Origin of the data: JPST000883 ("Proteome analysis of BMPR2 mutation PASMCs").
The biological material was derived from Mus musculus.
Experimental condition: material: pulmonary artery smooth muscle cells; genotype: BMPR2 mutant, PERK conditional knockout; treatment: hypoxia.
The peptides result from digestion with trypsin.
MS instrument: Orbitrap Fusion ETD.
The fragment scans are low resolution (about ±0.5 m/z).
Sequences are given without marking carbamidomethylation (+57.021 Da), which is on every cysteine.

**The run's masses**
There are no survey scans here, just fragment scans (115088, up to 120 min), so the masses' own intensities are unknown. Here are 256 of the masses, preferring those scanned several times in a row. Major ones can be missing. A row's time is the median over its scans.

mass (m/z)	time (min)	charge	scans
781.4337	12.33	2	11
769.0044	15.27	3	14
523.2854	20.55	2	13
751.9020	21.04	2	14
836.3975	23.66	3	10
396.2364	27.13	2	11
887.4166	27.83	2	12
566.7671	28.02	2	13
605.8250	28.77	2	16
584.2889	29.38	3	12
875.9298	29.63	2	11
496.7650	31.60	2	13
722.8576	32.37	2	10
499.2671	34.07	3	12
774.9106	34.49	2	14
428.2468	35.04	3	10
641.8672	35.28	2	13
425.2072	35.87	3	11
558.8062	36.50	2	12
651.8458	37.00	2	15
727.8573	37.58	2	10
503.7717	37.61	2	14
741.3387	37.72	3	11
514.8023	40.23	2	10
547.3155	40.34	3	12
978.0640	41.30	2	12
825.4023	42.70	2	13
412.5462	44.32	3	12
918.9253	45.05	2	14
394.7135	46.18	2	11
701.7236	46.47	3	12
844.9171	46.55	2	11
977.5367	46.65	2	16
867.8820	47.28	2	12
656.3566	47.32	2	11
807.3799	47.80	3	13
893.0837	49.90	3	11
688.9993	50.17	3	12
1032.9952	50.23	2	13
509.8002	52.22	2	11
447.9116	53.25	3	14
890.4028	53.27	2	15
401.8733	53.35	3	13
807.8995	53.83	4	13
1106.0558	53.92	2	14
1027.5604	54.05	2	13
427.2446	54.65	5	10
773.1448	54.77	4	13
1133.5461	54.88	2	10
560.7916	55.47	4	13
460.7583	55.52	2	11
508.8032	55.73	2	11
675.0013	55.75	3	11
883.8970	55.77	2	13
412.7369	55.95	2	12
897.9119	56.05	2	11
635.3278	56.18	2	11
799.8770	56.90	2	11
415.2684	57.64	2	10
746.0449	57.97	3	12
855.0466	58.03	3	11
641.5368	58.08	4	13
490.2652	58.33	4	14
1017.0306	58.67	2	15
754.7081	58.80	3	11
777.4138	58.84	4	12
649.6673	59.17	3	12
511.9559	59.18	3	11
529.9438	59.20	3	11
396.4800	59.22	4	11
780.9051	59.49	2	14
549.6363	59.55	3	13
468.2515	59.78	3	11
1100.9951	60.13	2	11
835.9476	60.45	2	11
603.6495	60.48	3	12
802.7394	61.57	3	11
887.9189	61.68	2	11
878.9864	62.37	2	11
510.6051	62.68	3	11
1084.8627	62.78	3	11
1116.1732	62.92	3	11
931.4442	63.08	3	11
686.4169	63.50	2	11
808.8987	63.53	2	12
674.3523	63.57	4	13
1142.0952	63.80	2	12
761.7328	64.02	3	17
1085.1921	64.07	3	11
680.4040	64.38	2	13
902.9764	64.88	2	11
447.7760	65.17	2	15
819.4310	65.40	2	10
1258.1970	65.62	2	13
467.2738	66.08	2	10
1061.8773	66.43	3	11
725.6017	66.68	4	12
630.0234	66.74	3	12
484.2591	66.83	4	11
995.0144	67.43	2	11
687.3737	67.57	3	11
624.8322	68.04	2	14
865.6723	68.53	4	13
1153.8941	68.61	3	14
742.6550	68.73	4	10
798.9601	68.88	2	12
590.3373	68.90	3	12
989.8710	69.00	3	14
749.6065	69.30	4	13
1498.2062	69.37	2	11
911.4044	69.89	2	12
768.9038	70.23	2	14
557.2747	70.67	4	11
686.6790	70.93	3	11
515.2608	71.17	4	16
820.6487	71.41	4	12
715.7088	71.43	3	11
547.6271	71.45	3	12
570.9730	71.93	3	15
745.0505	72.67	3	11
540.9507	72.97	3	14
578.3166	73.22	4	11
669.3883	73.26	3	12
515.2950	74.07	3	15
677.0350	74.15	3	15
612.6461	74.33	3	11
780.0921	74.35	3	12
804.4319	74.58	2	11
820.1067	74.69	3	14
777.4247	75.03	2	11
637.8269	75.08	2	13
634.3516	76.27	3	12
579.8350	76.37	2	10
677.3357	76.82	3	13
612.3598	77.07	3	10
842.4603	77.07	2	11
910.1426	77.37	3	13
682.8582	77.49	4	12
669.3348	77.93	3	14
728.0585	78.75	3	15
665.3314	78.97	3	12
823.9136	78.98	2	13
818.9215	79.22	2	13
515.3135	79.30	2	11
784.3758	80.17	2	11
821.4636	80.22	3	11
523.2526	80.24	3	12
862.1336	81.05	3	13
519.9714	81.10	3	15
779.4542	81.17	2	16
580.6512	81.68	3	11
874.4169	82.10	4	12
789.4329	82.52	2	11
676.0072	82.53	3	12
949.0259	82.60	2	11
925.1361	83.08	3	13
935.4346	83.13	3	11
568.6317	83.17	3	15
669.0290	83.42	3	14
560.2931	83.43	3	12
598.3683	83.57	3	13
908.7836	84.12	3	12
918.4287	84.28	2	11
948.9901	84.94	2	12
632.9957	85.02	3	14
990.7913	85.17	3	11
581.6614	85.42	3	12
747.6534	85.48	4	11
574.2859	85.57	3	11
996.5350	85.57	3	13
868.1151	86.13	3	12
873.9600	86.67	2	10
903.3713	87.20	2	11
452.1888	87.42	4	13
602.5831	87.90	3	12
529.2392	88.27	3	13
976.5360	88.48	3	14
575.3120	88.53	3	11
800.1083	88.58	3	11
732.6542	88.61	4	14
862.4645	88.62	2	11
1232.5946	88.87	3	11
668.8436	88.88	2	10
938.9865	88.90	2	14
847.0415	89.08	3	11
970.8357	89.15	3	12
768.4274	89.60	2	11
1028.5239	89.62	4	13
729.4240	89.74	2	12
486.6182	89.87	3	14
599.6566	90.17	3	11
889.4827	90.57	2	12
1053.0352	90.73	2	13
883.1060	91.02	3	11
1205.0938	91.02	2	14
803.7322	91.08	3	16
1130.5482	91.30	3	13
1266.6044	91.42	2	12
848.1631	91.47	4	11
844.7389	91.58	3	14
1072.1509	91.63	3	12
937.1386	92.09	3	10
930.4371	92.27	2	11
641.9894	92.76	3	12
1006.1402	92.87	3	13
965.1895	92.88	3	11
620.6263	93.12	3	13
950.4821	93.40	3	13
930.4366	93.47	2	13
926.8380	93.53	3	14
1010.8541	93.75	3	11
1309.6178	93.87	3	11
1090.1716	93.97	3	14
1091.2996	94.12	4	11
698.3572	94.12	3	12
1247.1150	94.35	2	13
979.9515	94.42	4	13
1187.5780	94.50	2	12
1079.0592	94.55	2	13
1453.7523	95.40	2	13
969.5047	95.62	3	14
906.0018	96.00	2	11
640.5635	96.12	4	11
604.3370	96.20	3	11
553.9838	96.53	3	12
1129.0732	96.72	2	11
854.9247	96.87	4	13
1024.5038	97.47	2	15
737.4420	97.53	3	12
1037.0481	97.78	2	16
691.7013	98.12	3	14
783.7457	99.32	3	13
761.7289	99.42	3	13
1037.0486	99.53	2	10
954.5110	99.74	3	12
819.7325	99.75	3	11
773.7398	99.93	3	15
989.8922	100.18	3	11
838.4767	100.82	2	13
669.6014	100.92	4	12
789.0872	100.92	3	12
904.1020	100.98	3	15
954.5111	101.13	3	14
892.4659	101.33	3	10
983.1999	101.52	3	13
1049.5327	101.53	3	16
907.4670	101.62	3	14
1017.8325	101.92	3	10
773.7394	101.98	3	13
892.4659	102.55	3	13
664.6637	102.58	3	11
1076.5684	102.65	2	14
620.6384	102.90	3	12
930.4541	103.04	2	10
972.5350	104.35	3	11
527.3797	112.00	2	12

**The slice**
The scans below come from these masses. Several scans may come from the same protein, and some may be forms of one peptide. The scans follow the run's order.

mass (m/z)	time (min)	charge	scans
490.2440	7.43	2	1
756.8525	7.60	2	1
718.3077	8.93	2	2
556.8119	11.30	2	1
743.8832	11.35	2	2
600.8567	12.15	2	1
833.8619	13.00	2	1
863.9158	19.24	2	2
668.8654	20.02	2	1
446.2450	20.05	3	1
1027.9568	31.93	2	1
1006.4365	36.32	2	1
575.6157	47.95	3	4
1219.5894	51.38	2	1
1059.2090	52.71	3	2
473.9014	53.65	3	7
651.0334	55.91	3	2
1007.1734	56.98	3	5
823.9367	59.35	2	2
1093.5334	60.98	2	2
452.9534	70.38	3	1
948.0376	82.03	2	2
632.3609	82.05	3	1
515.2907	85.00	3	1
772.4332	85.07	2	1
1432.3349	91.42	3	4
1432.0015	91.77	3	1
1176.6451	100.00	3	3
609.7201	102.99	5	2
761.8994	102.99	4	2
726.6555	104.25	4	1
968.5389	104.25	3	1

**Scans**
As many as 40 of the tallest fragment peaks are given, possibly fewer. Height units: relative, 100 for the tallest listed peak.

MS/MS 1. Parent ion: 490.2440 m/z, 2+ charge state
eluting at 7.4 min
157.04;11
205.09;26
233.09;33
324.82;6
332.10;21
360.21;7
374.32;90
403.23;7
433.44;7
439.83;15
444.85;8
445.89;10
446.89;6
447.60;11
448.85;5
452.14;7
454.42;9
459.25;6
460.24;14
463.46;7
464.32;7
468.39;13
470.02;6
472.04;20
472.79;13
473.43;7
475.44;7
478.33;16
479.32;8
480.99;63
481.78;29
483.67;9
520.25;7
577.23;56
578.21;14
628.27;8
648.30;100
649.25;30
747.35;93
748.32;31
Annotation: 360.21 y3, 520.25 y4, 577.23 y5, 648.30 y6, 324.82 y6²⁺, 747.35 y7, 374.32 y7²⁺, 439.83 y8²⁺, 233.09 b2, 332.10 b3, 403.23 b4, 460.24 b5, 157.04 y1-H2O, 205.09 a2, 480.99 precursor-H2O²⁺, 578.21 y5 13C, 649.25 y6 13C, 748.32 y7 13C
Top candidate: TMVAGCGKR, secure

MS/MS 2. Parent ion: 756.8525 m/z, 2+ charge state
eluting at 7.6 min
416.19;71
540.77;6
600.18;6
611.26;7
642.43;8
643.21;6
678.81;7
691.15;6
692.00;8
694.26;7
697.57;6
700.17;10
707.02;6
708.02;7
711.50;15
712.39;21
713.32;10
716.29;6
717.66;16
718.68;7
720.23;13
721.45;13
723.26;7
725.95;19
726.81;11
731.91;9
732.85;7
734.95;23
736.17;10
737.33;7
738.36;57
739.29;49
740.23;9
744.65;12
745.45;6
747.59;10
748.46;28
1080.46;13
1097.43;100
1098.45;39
Annotation: 416.19 y4, 678.81 y12²⁺, 1097.43 b9, 1080.46 b9-NH3, 716.29 a6, 747.59 precursor-H2O²⁺, 1098.45 b9 13C
Top candidate: RGEQCIHTDSGPR, probable

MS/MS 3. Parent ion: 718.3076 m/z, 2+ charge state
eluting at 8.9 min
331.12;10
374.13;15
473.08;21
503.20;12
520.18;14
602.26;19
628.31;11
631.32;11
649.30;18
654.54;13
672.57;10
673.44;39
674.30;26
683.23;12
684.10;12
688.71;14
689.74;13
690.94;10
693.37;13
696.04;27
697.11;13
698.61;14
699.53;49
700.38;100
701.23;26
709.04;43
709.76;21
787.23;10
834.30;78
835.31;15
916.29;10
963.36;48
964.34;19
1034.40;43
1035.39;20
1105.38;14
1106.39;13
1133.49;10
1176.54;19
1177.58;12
Annotation: 520.18 y5, 649.30 y6, 834.30 y8, 963.36 y9, 1034.40 y10, 1105.38 y11, 1176.54 y12, 331.12 b3, 602.26 b6, 787.23 b8, 916.29 b9, 1133.49 b11, 503.20 y5-NH3, 374.13 a4, 473.08 b5 or y9-H2O²⁺, 709.04 precursor-H2O²⁺, 835.31 y8 13C, 964.34 y9 13C, 1035.39 y10 13C, 1177.58 y12 13C
Top candidate: VCAAAEGQECGGAR, secure

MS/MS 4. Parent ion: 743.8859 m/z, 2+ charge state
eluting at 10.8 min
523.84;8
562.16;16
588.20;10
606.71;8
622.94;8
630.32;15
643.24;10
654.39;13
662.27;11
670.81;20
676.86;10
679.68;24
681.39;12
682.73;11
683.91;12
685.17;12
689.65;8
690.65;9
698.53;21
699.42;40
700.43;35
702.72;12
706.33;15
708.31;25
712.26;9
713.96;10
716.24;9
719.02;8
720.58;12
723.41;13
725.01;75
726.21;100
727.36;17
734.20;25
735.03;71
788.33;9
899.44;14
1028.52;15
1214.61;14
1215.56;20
Annotation: 562.16 y5, 699.42 y6, 899.44 y8, 1028.52 y9, 1214.61 y10, 588.20 b5, 788.33 b7, 670.81 b12²⁺, 681.39 y6-H2O, 735.03 precursor-H2O²⁺
Top candidate: SGKWESLHTGKEK, secure

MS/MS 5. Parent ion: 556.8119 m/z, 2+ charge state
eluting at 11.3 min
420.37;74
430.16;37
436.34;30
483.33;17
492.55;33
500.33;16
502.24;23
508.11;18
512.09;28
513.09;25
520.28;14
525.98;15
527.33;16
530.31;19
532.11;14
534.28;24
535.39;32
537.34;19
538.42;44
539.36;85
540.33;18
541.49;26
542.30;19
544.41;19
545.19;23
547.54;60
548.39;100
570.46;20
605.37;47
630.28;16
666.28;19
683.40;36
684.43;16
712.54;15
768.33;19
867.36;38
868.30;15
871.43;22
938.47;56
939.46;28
Annotation: 683.40 y6, 420.37 y7²⁺, 430.16 b4, 768.33 b7, 867.36 b8, 938.47 b9, 547.54 precursor-H2O²⁺, 684.43 y6 13C, 868.30 b8 13C, 939.46 b9 13C
Top candidate: SGERQPLVAR, secure

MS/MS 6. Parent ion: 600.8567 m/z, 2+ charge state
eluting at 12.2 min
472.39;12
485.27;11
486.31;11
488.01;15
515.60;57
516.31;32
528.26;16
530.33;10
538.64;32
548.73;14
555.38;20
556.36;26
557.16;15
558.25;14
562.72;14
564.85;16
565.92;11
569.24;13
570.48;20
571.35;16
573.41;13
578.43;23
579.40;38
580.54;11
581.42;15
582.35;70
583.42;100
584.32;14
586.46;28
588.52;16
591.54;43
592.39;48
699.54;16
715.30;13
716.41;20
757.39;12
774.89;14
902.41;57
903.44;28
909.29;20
Annotation: 530.33 y4, 716.41 y6, 902.41 y8, 485.27 b5, 591.54 precursor-H2O²⁺, 903.44 y8 13C
Top candidate: GLKGESVNKLR, probable

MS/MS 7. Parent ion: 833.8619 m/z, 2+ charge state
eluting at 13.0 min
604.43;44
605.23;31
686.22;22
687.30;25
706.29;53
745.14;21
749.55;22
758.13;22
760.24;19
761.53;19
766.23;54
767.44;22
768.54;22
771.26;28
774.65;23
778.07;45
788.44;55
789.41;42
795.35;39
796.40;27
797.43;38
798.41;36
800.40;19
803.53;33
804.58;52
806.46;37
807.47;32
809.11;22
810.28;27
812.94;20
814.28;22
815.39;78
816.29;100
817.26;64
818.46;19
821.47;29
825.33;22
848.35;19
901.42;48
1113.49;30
Annotation: 766.23 y6, 604.43 y10²⁺, 901.42 b9, 1113.49 b11, 848.35 y7-NH3, 686.22 b7-NH3
Top candidate: SGEADSRVVPDSCCK, probable

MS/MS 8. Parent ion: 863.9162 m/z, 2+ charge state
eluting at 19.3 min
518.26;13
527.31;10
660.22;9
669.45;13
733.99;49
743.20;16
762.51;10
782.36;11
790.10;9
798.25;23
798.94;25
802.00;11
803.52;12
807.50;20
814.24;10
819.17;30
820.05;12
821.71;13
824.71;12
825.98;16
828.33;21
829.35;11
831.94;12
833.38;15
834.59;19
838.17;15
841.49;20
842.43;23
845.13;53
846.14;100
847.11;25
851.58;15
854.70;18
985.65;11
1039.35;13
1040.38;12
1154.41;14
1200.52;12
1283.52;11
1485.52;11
Annotation: 527.31 y4, 782.36 y6, 1039.35 y8, 1154.41 y9, 1283.52 y10, 1485.52 y12, 807.50 y13²⁺, 1200.52 b10, 669.45 b11²⁺, 733.99 b12²⁺, 660.22 a6
Top candidate: LKSDEDQERVHEEL, secure

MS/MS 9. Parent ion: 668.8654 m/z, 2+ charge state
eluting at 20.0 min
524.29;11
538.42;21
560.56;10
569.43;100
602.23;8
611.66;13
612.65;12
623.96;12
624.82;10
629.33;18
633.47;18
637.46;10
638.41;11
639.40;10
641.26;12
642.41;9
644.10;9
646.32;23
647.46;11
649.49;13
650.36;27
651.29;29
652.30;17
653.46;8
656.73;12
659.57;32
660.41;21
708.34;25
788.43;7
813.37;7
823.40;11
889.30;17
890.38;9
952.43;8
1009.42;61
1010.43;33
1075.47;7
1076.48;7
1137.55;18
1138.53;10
Annotation: 524.29 y4, 637.46 y5, 708.34 y6, 823.40 y7, 952.43 y8, 1009.42 y9, 1137.55 y10, 569.43 y10²⁺, 633.47 y11²⁺, 629.33 b6, 813.37 b8, 659.57 precursor-H2O²⁺, 1010.43 y9 13C, 1138.53 y10 13C
Top candidate: AKKGEDALFTTR, secure

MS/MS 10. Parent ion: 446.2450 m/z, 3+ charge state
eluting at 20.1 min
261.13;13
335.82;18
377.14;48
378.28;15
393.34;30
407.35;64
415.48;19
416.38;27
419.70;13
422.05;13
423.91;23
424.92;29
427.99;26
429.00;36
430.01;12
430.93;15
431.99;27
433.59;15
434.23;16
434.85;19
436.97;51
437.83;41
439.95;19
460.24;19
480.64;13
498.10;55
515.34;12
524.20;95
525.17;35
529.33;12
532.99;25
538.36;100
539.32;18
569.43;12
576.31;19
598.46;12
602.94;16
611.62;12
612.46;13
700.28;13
Annotation: 377.14 y3, 524.20 y4, 569.43 y10²⁺, 700.28 b7, 407.35 b8²⁺, 378.28 y3 13C, 525.17 y4 13C
Top candidate: AKKGEDALFTTR, probable

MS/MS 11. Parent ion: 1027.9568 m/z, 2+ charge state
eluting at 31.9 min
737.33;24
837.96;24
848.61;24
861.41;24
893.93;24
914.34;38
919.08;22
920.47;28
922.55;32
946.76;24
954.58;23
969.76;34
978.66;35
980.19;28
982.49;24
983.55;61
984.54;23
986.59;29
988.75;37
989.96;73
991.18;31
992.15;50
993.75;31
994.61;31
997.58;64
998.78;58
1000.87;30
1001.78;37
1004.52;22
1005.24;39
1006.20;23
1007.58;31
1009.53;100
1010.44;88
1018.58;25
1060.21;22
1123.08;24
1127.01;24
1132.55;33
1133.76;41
Annotation: no ion series assigned
Top candidate: not identified

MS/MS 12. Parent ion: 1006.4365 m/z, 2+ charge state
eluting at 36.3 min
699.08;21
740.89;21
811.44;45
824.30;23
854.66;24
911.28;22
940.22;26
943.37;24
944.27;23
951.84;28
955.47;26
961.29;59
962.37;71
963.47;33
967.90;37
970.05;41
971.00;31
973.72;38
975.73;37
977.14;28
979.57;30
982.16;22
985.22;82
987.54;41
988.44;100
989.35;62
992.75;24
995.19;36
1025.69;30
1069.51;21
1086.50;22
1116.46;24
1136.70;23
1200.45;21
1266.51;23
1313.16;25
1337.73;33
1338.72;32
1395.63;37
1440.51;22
Annotation: 1395.63 y13, 811.44 y15²⁺, 1086.50 y10-H2O
Top candidate: ESSSPESFGTEEGDEPSLK, uncertain

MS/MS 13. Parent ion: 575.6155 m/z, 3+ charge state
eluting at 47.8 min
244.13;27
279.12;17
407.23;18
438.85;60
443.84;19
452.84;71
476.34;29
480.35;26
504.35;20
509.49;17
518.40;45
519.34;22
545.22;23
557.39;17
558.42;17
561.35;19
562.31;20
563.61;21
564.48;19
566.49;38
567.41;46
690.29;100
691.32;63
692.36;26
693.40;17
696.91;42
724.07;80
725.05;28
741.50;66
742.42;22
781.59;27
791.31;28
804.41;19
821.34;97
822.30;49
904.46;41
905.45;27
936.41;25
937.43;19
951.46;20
Annotation: 244.13 y2, 407.23 y3, 690.29 y6, 821.34 y7, 724.07 y12²⁺, 781.59 y13²⁺, 279.12 b2, 791.31 b6, 904.46 b7, 452.84 b7²⁺, 518.40 b8²⁺, 741.50 b12²⁺, 822.30 y7 13C, 905.45 b7 13C
Top candidate: YDVRQELMDPAYPK, secure

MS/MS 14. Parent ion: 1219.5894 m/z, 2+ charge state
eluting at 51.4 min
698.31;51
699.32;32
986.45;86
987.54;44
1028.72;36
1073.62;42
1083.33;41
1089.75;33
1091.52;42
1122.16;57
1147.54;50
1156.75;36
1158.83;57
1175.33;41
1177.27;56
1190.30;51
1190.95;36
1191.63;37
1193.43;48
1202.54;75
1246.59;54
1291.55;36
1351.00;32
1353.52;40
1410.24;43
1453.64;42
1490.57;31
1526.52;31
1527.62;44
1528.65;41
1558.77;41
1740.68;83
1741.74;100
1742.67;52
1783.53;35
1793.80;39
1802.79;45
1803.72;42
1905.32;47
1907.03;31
Annotation: 698.31 y5, 1156.75 y9, 1526.52 b12, 1740.68 b14, 1741.74 b14 13C
Top candidate: IYNYTPDMKREDVDYIFQK, uncertain

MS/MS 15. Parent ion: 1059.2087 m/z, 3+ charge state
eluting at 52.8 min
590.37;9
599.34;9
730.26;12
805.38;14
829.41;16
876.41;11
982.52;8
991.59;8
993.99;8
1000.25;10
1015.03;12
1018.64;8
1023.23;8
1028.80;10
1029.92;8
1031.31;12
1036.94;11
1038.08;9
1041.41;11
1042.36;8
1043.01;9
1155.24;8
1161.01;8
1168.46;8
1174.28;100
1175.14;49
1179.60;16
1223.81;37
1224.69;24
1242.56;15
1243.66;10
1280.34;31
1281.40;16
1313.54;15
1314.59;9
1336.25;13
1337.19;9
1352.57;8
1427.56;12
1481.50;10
Annotation: 1179.60 y11, 590.37 y11²⁺, 1174.28 y22²⁺, 1223.81 y23²⁺, 1280.34 y24²⁺, 730.26 b7, 829.41 b8, 599.34 b6-H2O
Top candidate: SSEEALIVPPDAVAVDCKDPGDVVPVGQRR, uncertain

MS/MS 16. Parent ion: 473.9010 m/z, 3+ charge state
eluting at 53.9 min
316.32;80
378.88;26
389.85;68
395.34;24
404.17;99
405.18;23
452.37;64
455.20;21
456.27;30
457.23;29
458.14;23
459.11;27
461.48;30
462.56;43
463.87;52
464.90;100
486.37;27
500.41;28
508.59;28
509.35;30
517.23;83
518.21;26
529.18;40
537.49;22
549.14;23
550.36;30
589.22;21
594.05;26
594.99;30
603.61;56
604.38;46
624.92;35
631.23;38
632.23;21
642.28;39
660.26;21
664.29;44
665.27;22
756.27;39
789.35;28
Annotation: 404.17 y3, 517.23 y4, 664.29 y5, 389.85 y6²⁺, 603.61 y10²⁺, 529.18 b5, 642.28 b6, 756.27 b7, 378.88 b7²⁺, 452.37 b8²⁺, 508.59 b9²⁺, 405.18 y3 13C, 518.21 y4 13C, 665.27 y5 13C
Top candidate: NVDEAINFINDR, secure

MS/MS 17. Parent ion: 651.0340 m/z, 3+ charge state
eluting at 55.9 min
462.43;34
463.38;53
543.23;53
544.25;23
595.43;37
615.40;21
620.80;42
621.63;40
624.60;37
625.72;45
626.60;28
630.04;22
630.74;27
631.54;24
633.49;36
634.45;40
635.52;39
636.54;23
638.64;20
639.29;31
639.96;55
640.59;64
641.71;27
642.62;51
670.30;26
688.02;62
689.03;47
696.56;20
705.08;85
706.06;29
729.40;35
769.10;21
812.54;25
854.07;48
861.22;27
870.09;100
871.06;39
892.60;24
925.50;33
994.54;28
Annotation: no ion series assigned
Top candidate: no reliable match

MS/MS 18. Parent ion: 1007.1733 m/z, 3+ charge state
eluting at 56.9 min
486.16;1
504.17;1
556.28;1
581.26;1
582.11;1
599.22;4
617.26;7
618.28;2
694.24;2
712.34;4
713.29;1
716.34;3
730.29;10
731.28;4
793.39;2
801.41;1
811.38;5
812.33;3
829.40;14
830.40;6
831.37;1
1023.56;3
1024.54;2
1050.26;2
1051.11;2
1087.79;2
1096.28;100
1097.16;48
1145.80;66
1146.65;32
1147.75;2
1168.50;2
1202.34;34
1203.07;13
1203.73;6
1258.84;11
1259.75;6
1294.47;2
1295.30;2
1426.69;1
Annotation: 556.28 y5, 1426.69 y13, 1096.28 y21²⁺, 1145.80 y22²⁺, 1202.34 y23²⁺, 1258.84 y24²⁺, 1294.47 y25²⁺, 504.17 b5, 617.26 b6, 730.29 b7, 829.40 b8, 599.22 b6-H2O, 712.34 b7-H2O, 811.38 b8-H2O, 618.28 b6 13C, 713.29 b7-H2O 13C, 731.28 b7 13C, 812.33 b8-H2O 13C, 830.40 b8 13C
Top candidate: SSEEALIVPPDAVAVDCKDPGDVVPVGQR, probable

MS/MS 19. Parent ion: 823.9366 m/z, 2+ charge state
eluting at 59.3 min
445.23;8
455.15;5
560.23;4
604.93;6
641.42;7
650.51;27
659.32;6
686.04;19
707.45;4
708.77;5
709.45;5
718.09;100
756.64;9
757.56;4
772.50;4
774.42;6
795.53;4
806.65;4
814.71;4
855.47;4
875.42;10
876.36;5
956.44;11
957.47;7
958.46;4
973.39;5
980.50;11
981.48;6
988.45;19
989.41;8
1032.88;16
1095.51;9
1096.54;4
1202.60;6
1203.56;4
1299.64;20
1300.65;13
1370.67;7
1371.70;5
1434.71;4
Annotation: 560.23 y5, 774.42 y7, 875.42 y8, 988.45 y9, 650.51 y12²⁺, 1370.67 y13, 686.04 y13²⁺, 772.50 b7, 855.47 b8-H2O, 445.23 y4 or b4, 1299.64 y12 or b12, 876.36 y8 13C, 989.41 y9 13C, 1371.70 y13 13C
Top candidate: YLAPTILTDVDPNSK, secure

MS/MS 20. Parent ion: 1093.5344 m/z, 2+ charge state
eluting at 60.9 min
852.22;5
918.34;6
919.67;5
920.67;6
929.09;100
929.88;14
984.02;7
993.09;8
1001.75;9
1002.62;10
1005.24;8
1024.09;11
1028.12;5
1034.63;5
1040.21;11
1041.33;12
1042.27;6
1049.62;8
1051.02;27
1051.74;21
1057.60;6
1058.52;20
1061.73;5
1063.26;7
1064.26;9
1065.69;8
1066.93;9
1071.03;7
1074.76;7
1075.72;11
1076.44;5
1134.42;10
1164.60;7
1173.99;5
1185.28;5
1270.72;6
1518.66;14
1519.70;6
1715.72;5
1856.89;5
Annotation: 918.34 y8, 1049.62 y9, 1164.60 y10, 1518.66 y13, 852.22 y15²⁺, 1856.89 y17, 929.09 y17²⁺, 993.09 y18²⁺, 984.02 y18-H2O²⁺, 1005.24 b10-NH3, 1519.70 y13 13C
Top candidate: SNQPGPSPQEDMANFQVLVK, probable

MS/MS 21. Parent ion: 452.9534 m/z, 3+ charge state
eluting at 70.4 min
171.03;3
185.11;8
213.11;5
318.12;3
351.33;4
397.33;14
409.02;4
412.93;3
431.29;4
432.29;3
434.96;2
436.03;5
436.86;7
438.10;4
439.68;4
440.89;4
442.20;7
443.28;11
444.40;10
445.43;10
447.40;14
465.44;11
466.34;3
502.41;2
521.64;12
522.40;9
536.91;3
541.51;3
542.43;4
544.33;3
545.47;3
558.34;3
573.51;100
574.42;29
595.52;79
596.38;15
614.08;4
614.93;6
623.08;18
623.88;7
Annotation: 573.51 y5, 465.44 y9²⁺, 185.11 b2, 574.42 y5 13C
Top candidate: LAKDLTAASLLIK, probable

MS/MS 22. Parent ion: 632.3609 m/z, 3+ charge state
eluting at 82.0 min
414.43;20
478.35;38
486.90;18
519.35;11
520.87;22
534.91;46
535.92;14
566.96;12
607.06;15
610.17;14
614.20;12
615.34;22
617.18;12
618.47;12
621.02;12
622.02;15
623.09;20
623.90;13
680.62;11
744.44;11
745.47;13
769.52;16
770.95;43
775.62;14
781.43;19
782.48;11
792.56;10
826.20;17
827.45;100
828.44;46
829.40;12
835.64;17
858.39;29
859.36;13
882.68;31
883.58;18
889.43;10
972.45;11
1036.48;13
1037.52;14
Annotation: 617.18 y5, 827.45 y7, 414.43 y7²⁺, 1037.52 y9, 519.35 y9²⁺, 615.34 b6, 858.39 b8, 478.35 b9²⁺, 534.91 b10²⁺, 882.68 b16²⁺, 826.20 b15²⁺ or y15-H2O²⁺, 828.44 y7 13C, 859.36 b8 13C
Top candidate: LLISGMDQPLPLRTDLI, probable

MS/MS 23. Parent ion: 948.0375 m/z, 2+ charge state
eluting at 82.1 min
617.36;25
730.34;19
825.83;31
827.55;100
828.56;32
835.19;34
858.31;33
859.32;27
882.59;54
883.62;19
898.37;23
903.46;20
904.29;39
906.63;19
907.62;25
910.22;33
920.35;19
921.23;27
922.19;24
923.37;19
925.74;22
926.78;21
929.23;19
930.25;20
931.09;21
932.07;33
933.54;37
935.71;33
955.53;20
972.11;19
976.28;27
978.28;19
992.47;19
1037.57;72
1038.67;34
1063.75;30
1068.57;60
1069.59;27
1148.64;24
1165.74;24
The same neutral mass as scan 22, in a different charge state and at about the same time. Recurring here: that scan's b8, y5, y7 and y9.
Annotation: 617.36 y5, 827.55 y7, 1037.57 y9, 835.19 y15²⁺, 858.31 b8, 955.53 b9, 1068.57 b10, 730.34 b7 or y6, 882.59 b16²⁺ or y16-H2O²⁺, 1148.64 b11-NH3 or y10-NH3, 1165.74 y10 or b11, 828.56 y7 13C, 1038.67 y9 13C, 1069.59 b10 13C
Top candidate: LLISGMDQPLPLRTDLI, secure

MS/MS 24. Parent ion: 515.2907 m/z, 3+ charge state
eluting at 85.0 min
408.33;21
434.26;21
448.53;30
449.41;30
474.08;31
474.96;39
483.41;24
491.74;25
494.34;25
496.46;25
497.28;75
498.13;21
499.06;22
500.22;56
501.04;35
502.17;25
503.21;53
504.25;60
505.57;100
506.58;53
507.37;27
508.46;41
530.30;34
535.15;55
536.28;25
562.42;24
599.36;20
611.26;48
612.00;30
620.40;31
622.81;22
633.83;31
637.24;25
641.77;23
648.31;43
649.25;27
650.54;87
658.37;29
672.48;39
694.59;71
Annotation: 535.15 y4, 648.31 y5, 650.54 y11²⁺, 505.57 b9²⁺, 633.83 b11²⁺, 536.28 y4 13C
Top candidate: MLPLTLNLLQEMK, probable

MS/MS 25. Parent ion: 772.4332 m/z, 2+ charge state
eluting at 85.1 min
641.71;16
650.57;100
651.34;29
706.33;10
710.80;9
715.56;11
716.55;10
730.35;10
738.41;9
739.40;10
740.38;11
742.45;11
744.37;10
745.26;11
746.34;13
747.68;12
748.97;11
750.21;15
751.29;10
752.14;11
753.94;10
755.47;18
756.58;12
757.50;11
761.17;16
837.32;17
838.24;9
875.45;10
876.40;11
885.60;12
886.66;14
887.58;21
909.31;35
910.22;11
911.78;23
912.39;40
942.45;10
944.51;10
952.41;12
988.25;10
Annotation: 875.45 y7, 650.57 y11²⁺
Top candidate: MLPLTLNLLQEMK, probable

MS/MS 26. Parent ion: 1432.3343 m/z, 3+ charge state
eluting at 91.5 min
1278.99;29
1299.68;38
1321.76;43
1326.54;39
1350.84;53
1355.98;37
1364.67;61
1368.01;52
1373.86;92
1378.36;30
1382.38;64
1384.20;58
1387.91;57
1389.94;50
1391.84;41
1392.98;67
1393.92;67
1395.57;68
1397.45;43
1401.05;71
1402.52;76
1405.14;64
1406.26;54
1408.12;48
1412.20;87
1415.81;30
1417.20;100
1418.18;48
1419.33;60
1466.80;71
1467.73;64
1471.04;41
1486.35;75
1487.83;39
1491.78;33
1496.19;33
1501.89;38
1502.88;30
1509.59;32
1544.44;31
Annotation: no ion series assigned
Top candidate: unknown

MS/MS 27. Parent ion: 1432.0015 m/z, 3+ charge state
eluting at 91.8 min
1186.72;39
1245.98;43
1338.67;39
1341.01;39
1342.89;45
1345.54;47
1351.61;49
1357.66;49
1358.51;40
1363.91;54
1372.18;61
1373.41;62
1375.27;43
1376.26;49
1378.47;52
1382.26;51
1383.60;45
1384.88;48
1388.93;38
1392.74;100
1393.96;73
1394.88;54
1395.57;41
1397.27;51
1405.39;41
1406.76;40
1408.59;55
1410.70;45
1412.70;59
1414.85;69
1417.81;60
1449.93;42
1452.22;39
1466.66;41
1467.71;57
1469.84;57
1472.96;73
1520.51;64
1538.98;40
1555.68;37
Annotation: 1466.66 y14, 1414.85 b25²⁺
Top candidate: EMQENDASMQNVVFDYLHATAFQGTPLAQAVEGPSENVR, uncertain

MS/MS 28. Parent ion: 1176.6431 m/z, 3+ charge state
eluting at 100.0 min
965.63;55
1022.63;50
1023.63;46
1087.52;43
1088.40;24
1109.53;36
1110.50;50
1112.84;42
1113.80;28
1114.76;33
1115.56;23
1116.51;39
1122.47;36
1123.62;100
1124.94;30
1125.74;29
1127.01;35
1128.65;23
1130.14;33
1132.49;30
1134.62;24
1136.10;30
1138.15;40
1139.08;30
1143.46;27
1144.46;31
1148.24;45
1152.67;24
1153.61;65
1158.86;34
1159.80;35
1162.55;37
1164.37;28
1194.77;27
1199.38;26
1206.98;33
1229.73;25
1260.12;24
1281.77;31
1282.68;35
Annotation: no ion series assigned
Top candidate: no confident match

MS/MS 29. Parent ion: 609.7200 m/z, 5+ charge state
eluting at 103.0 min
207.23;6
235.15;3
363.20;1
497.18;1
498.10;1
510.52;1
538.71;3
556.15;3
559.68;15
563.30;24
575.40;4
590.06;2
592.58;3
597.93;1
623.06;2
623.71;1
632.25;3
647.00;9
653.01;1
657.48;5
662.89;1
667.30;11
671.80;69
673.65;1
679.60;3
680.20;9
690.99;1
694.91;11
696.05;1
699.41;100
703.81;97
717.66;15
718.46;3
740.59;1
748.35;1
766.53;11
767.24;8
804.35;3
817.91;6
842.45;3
Annotation: 694.91 y13²⁺, 717.66 y20³⁺, 766.53 y21³⁺, 804.35 y22³⁺, 842.45 y23³⁺, 235.15 b2, 703.81 b20³⁺, 207.23 a2, 647.00 y18³⁺ or b18³⁺
Top candidate: SFQGTNLFLVAVHELGHSLGLQHSNNPK, secure

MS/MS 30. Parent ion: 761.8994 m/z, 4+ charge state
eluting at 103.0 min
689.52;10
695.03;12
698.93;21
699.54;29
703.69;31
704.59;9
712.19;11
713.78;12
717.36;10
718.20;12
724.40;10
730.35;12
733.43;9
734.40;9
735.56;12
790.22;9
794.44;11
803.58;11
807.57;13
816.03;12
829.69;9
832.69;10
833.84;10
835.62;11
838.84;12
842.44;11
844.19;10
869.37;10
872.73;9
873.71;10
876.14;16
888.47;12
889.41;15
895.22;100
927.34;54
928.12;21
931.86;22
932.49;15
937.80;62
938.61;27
Annotation: 816.03 y15²⁺, 703.69 b20³⁺, 895.22 y25³⁺ or b8, 937.80 y26³⁺ or y8
Top candidate: SFQGTNLFLVAVHELGHSLGLQHSNNPK, favoured

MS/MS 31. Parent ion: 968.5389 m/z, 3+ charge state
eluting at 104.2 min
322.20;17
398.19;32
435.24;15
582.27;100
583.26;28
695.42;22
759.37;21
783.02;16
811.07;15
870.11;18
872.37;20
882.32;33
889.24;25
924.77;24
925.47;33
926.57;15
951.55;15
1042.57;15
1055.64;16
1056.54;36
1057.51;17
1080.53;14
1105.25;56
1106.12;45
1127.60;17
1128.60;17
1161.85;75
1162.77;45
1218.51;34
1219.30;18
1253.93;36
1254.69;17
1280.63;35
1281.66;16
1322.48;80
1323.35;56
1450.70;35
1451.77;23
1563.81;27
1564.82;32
Annotation: 398.19 y3, 582.27 y5, 695.42 y6, 925.47 y8, 1056.54 y9, 1127.60 y10, 1280.63 b12, 1450.70 b14, 1563.81 b15, 811.07 b16²⁺, 889.24 b18²⁺, 924.77 b19²⁺, 1055.64 b21²⁺, 1105.25 b22²⁺, 1161.85 b23²⁺, 1218.51 b24²⁺, 1253.93 b25²⁺, 1322.48 b26²⁺, 583.26 y5 13C, 926.57 y8 13C, 1057.51 y9 13C, 1281.66 b12 13C, 1451.77 b14 13C, 1564.82 b15 13C
Top candidate: EASPLQSLLEVLGLLGGVAMMVLIAHLE, probable

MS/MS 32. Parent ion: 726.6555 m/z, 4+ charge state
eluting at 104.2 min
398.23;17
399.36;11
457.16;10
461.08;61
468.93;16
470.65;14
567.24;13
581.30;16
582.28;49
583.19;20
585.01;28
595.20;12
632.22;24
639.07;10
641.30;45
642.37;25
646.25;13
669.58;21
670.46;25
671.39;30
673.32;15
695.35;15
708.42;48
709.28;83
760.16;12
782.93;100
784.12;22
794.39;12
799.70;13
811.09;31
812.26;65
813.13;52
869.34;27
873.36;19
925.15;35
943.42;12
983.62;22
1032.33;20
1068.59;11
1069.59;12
The same neutral mass as scan 31, at another charge and at about the same time. Recurring here: scan 31's b16²⁺, y3, y5 and y6.
Annotation: 398.23 y3, 468.93 y4, 582.28 y5, 695.35 y6, 794.39 y7, 812.26 y16²⁺, 869.34 y17²⁺, 1068.59 b10, 782.93 b15²⁺, 811.09 b16²⁺, 583.19 y5 13C
Top candidate: EASPLQSLLEVLGLLGGVAMMVLIAHLE, probable

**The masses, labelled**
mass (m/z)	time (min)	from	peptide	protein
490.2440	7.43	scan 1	TMVAGCGKR	Cd151
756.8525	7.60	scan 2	RGEQCIHTDSGPR	Notch2
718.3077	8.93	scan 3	VCAAAEGQECGGAR	Htra4
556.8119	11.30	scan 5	SGERQPLVAR	Slc15a3
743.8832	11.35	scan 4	SGKWESLHTGKEK	Thrap3
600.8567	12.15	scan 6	GLKGESVNKLR	Aldh3a2
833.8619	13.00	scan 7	SGEADSRVVPDSCCK	Cd151
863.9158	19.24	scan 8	LKSDEDQERVHEEL	Fkbp10
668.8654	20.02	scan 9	AKKGEDALFTTR	Sec62
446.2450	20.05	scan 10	AKKGEDALFTTR	Sec62
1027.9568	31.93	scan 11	unknown	-
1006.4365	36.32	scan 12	ESSSPESFGTEEGDEPSLK (uncertain)	Mgrn1, if the peptide is right
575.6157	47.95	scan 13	YDVRQELMDPAYPK	Mmp12
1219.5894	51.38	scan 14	IYNYTPDMKREDVDYIFQK (uncertain)	Mmp12, if the peptide is right
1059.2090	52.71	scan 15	SSEEALIVPPDAVAVDCKDPGDVVPVGQRR (uncertain)	Itm2b, if the peptide is right
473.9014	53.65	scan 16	NVDEAINFINDR	Aldh3a2
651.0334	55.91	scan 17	unknown	-
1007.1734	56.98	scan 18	SSEEALIVPPDAVAVDCKDPGDVVPVGQR	Itm2b
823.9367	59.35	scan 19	YLAPTILTDVDPNSK	Aldh3a2
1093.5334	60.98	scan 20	SNQPGPSPQEDMANFQVLVK	Slc15a3
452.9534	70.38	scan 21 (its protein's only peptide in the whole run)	LAKDLTAASLLIK	Cfap69 (or a close relative) (rests on one peptide)
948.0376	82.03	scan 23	LLISGMDQPLPLRTDLI	Sting1
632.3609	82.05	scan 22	LLISGMDQPLPLRTDLI	Sting1
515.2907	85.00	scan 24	MLPLTLNLLQEMK	Htra4
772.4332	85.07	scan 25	MLPLTLNLLQEMK	Htra4
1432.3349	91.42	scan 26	unknown	-
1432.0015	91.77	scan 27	EMQENDASMQNVVFDYLHATAFQGTPLAQAVEGPSENVR (uncertain)	Uqcrc1, if the peptide is right
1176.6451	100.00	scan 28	unknown	-
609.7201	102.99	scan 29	SFQGTNLFLVAVHELGHSLGLQHSNNPK	Mmp12
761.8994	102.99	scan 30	SFQGTNLFLVAVHELGHSLGLQHSNNPK (uncertain)	Mmp12, if the peptide is right
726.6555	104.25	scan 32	EASPLQSLLEVLGLLGGVAMMVLIAHLE	Slc39a7
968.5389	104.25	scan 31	EASPLQSLLEVLGLLGGVAMMVLIAHLE	Slc39a7

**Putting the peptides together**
- Scans 1 and 7: 2 peptides of CD151 antigen (Cd151, O35566). These scans cover residues 172-195 of its 253 residues.
- Scans 3, 24 and 25: 2 peptides of Serine protease HTRA4 (Htra4, A2RT60). These scans cover residues 70-83 and 391-403 of its 483 residues.
- Scans 5 and 20: 2 peptides of Solute carrier family 15 member 3 (Slc15a3, Q8BPX9). These scans cover residues 13-22 and 294-313 of its 578 residues.
- Scans 6, 16 and 19: 3 peptides of Aldehyde dehydrogenase family 3 member A2 (Aldh3a2, P47740). These scans cover residues 312-326, 344-355 and 429-439 of its 484 residues.
- Scans 13 and 29: 2 peptides of Macrophage metalloelastase (Mmp12, P34960). These scans cover residues 210-237 and 407-420 of its 473 residues. Scans 14 and 30 may belong here too.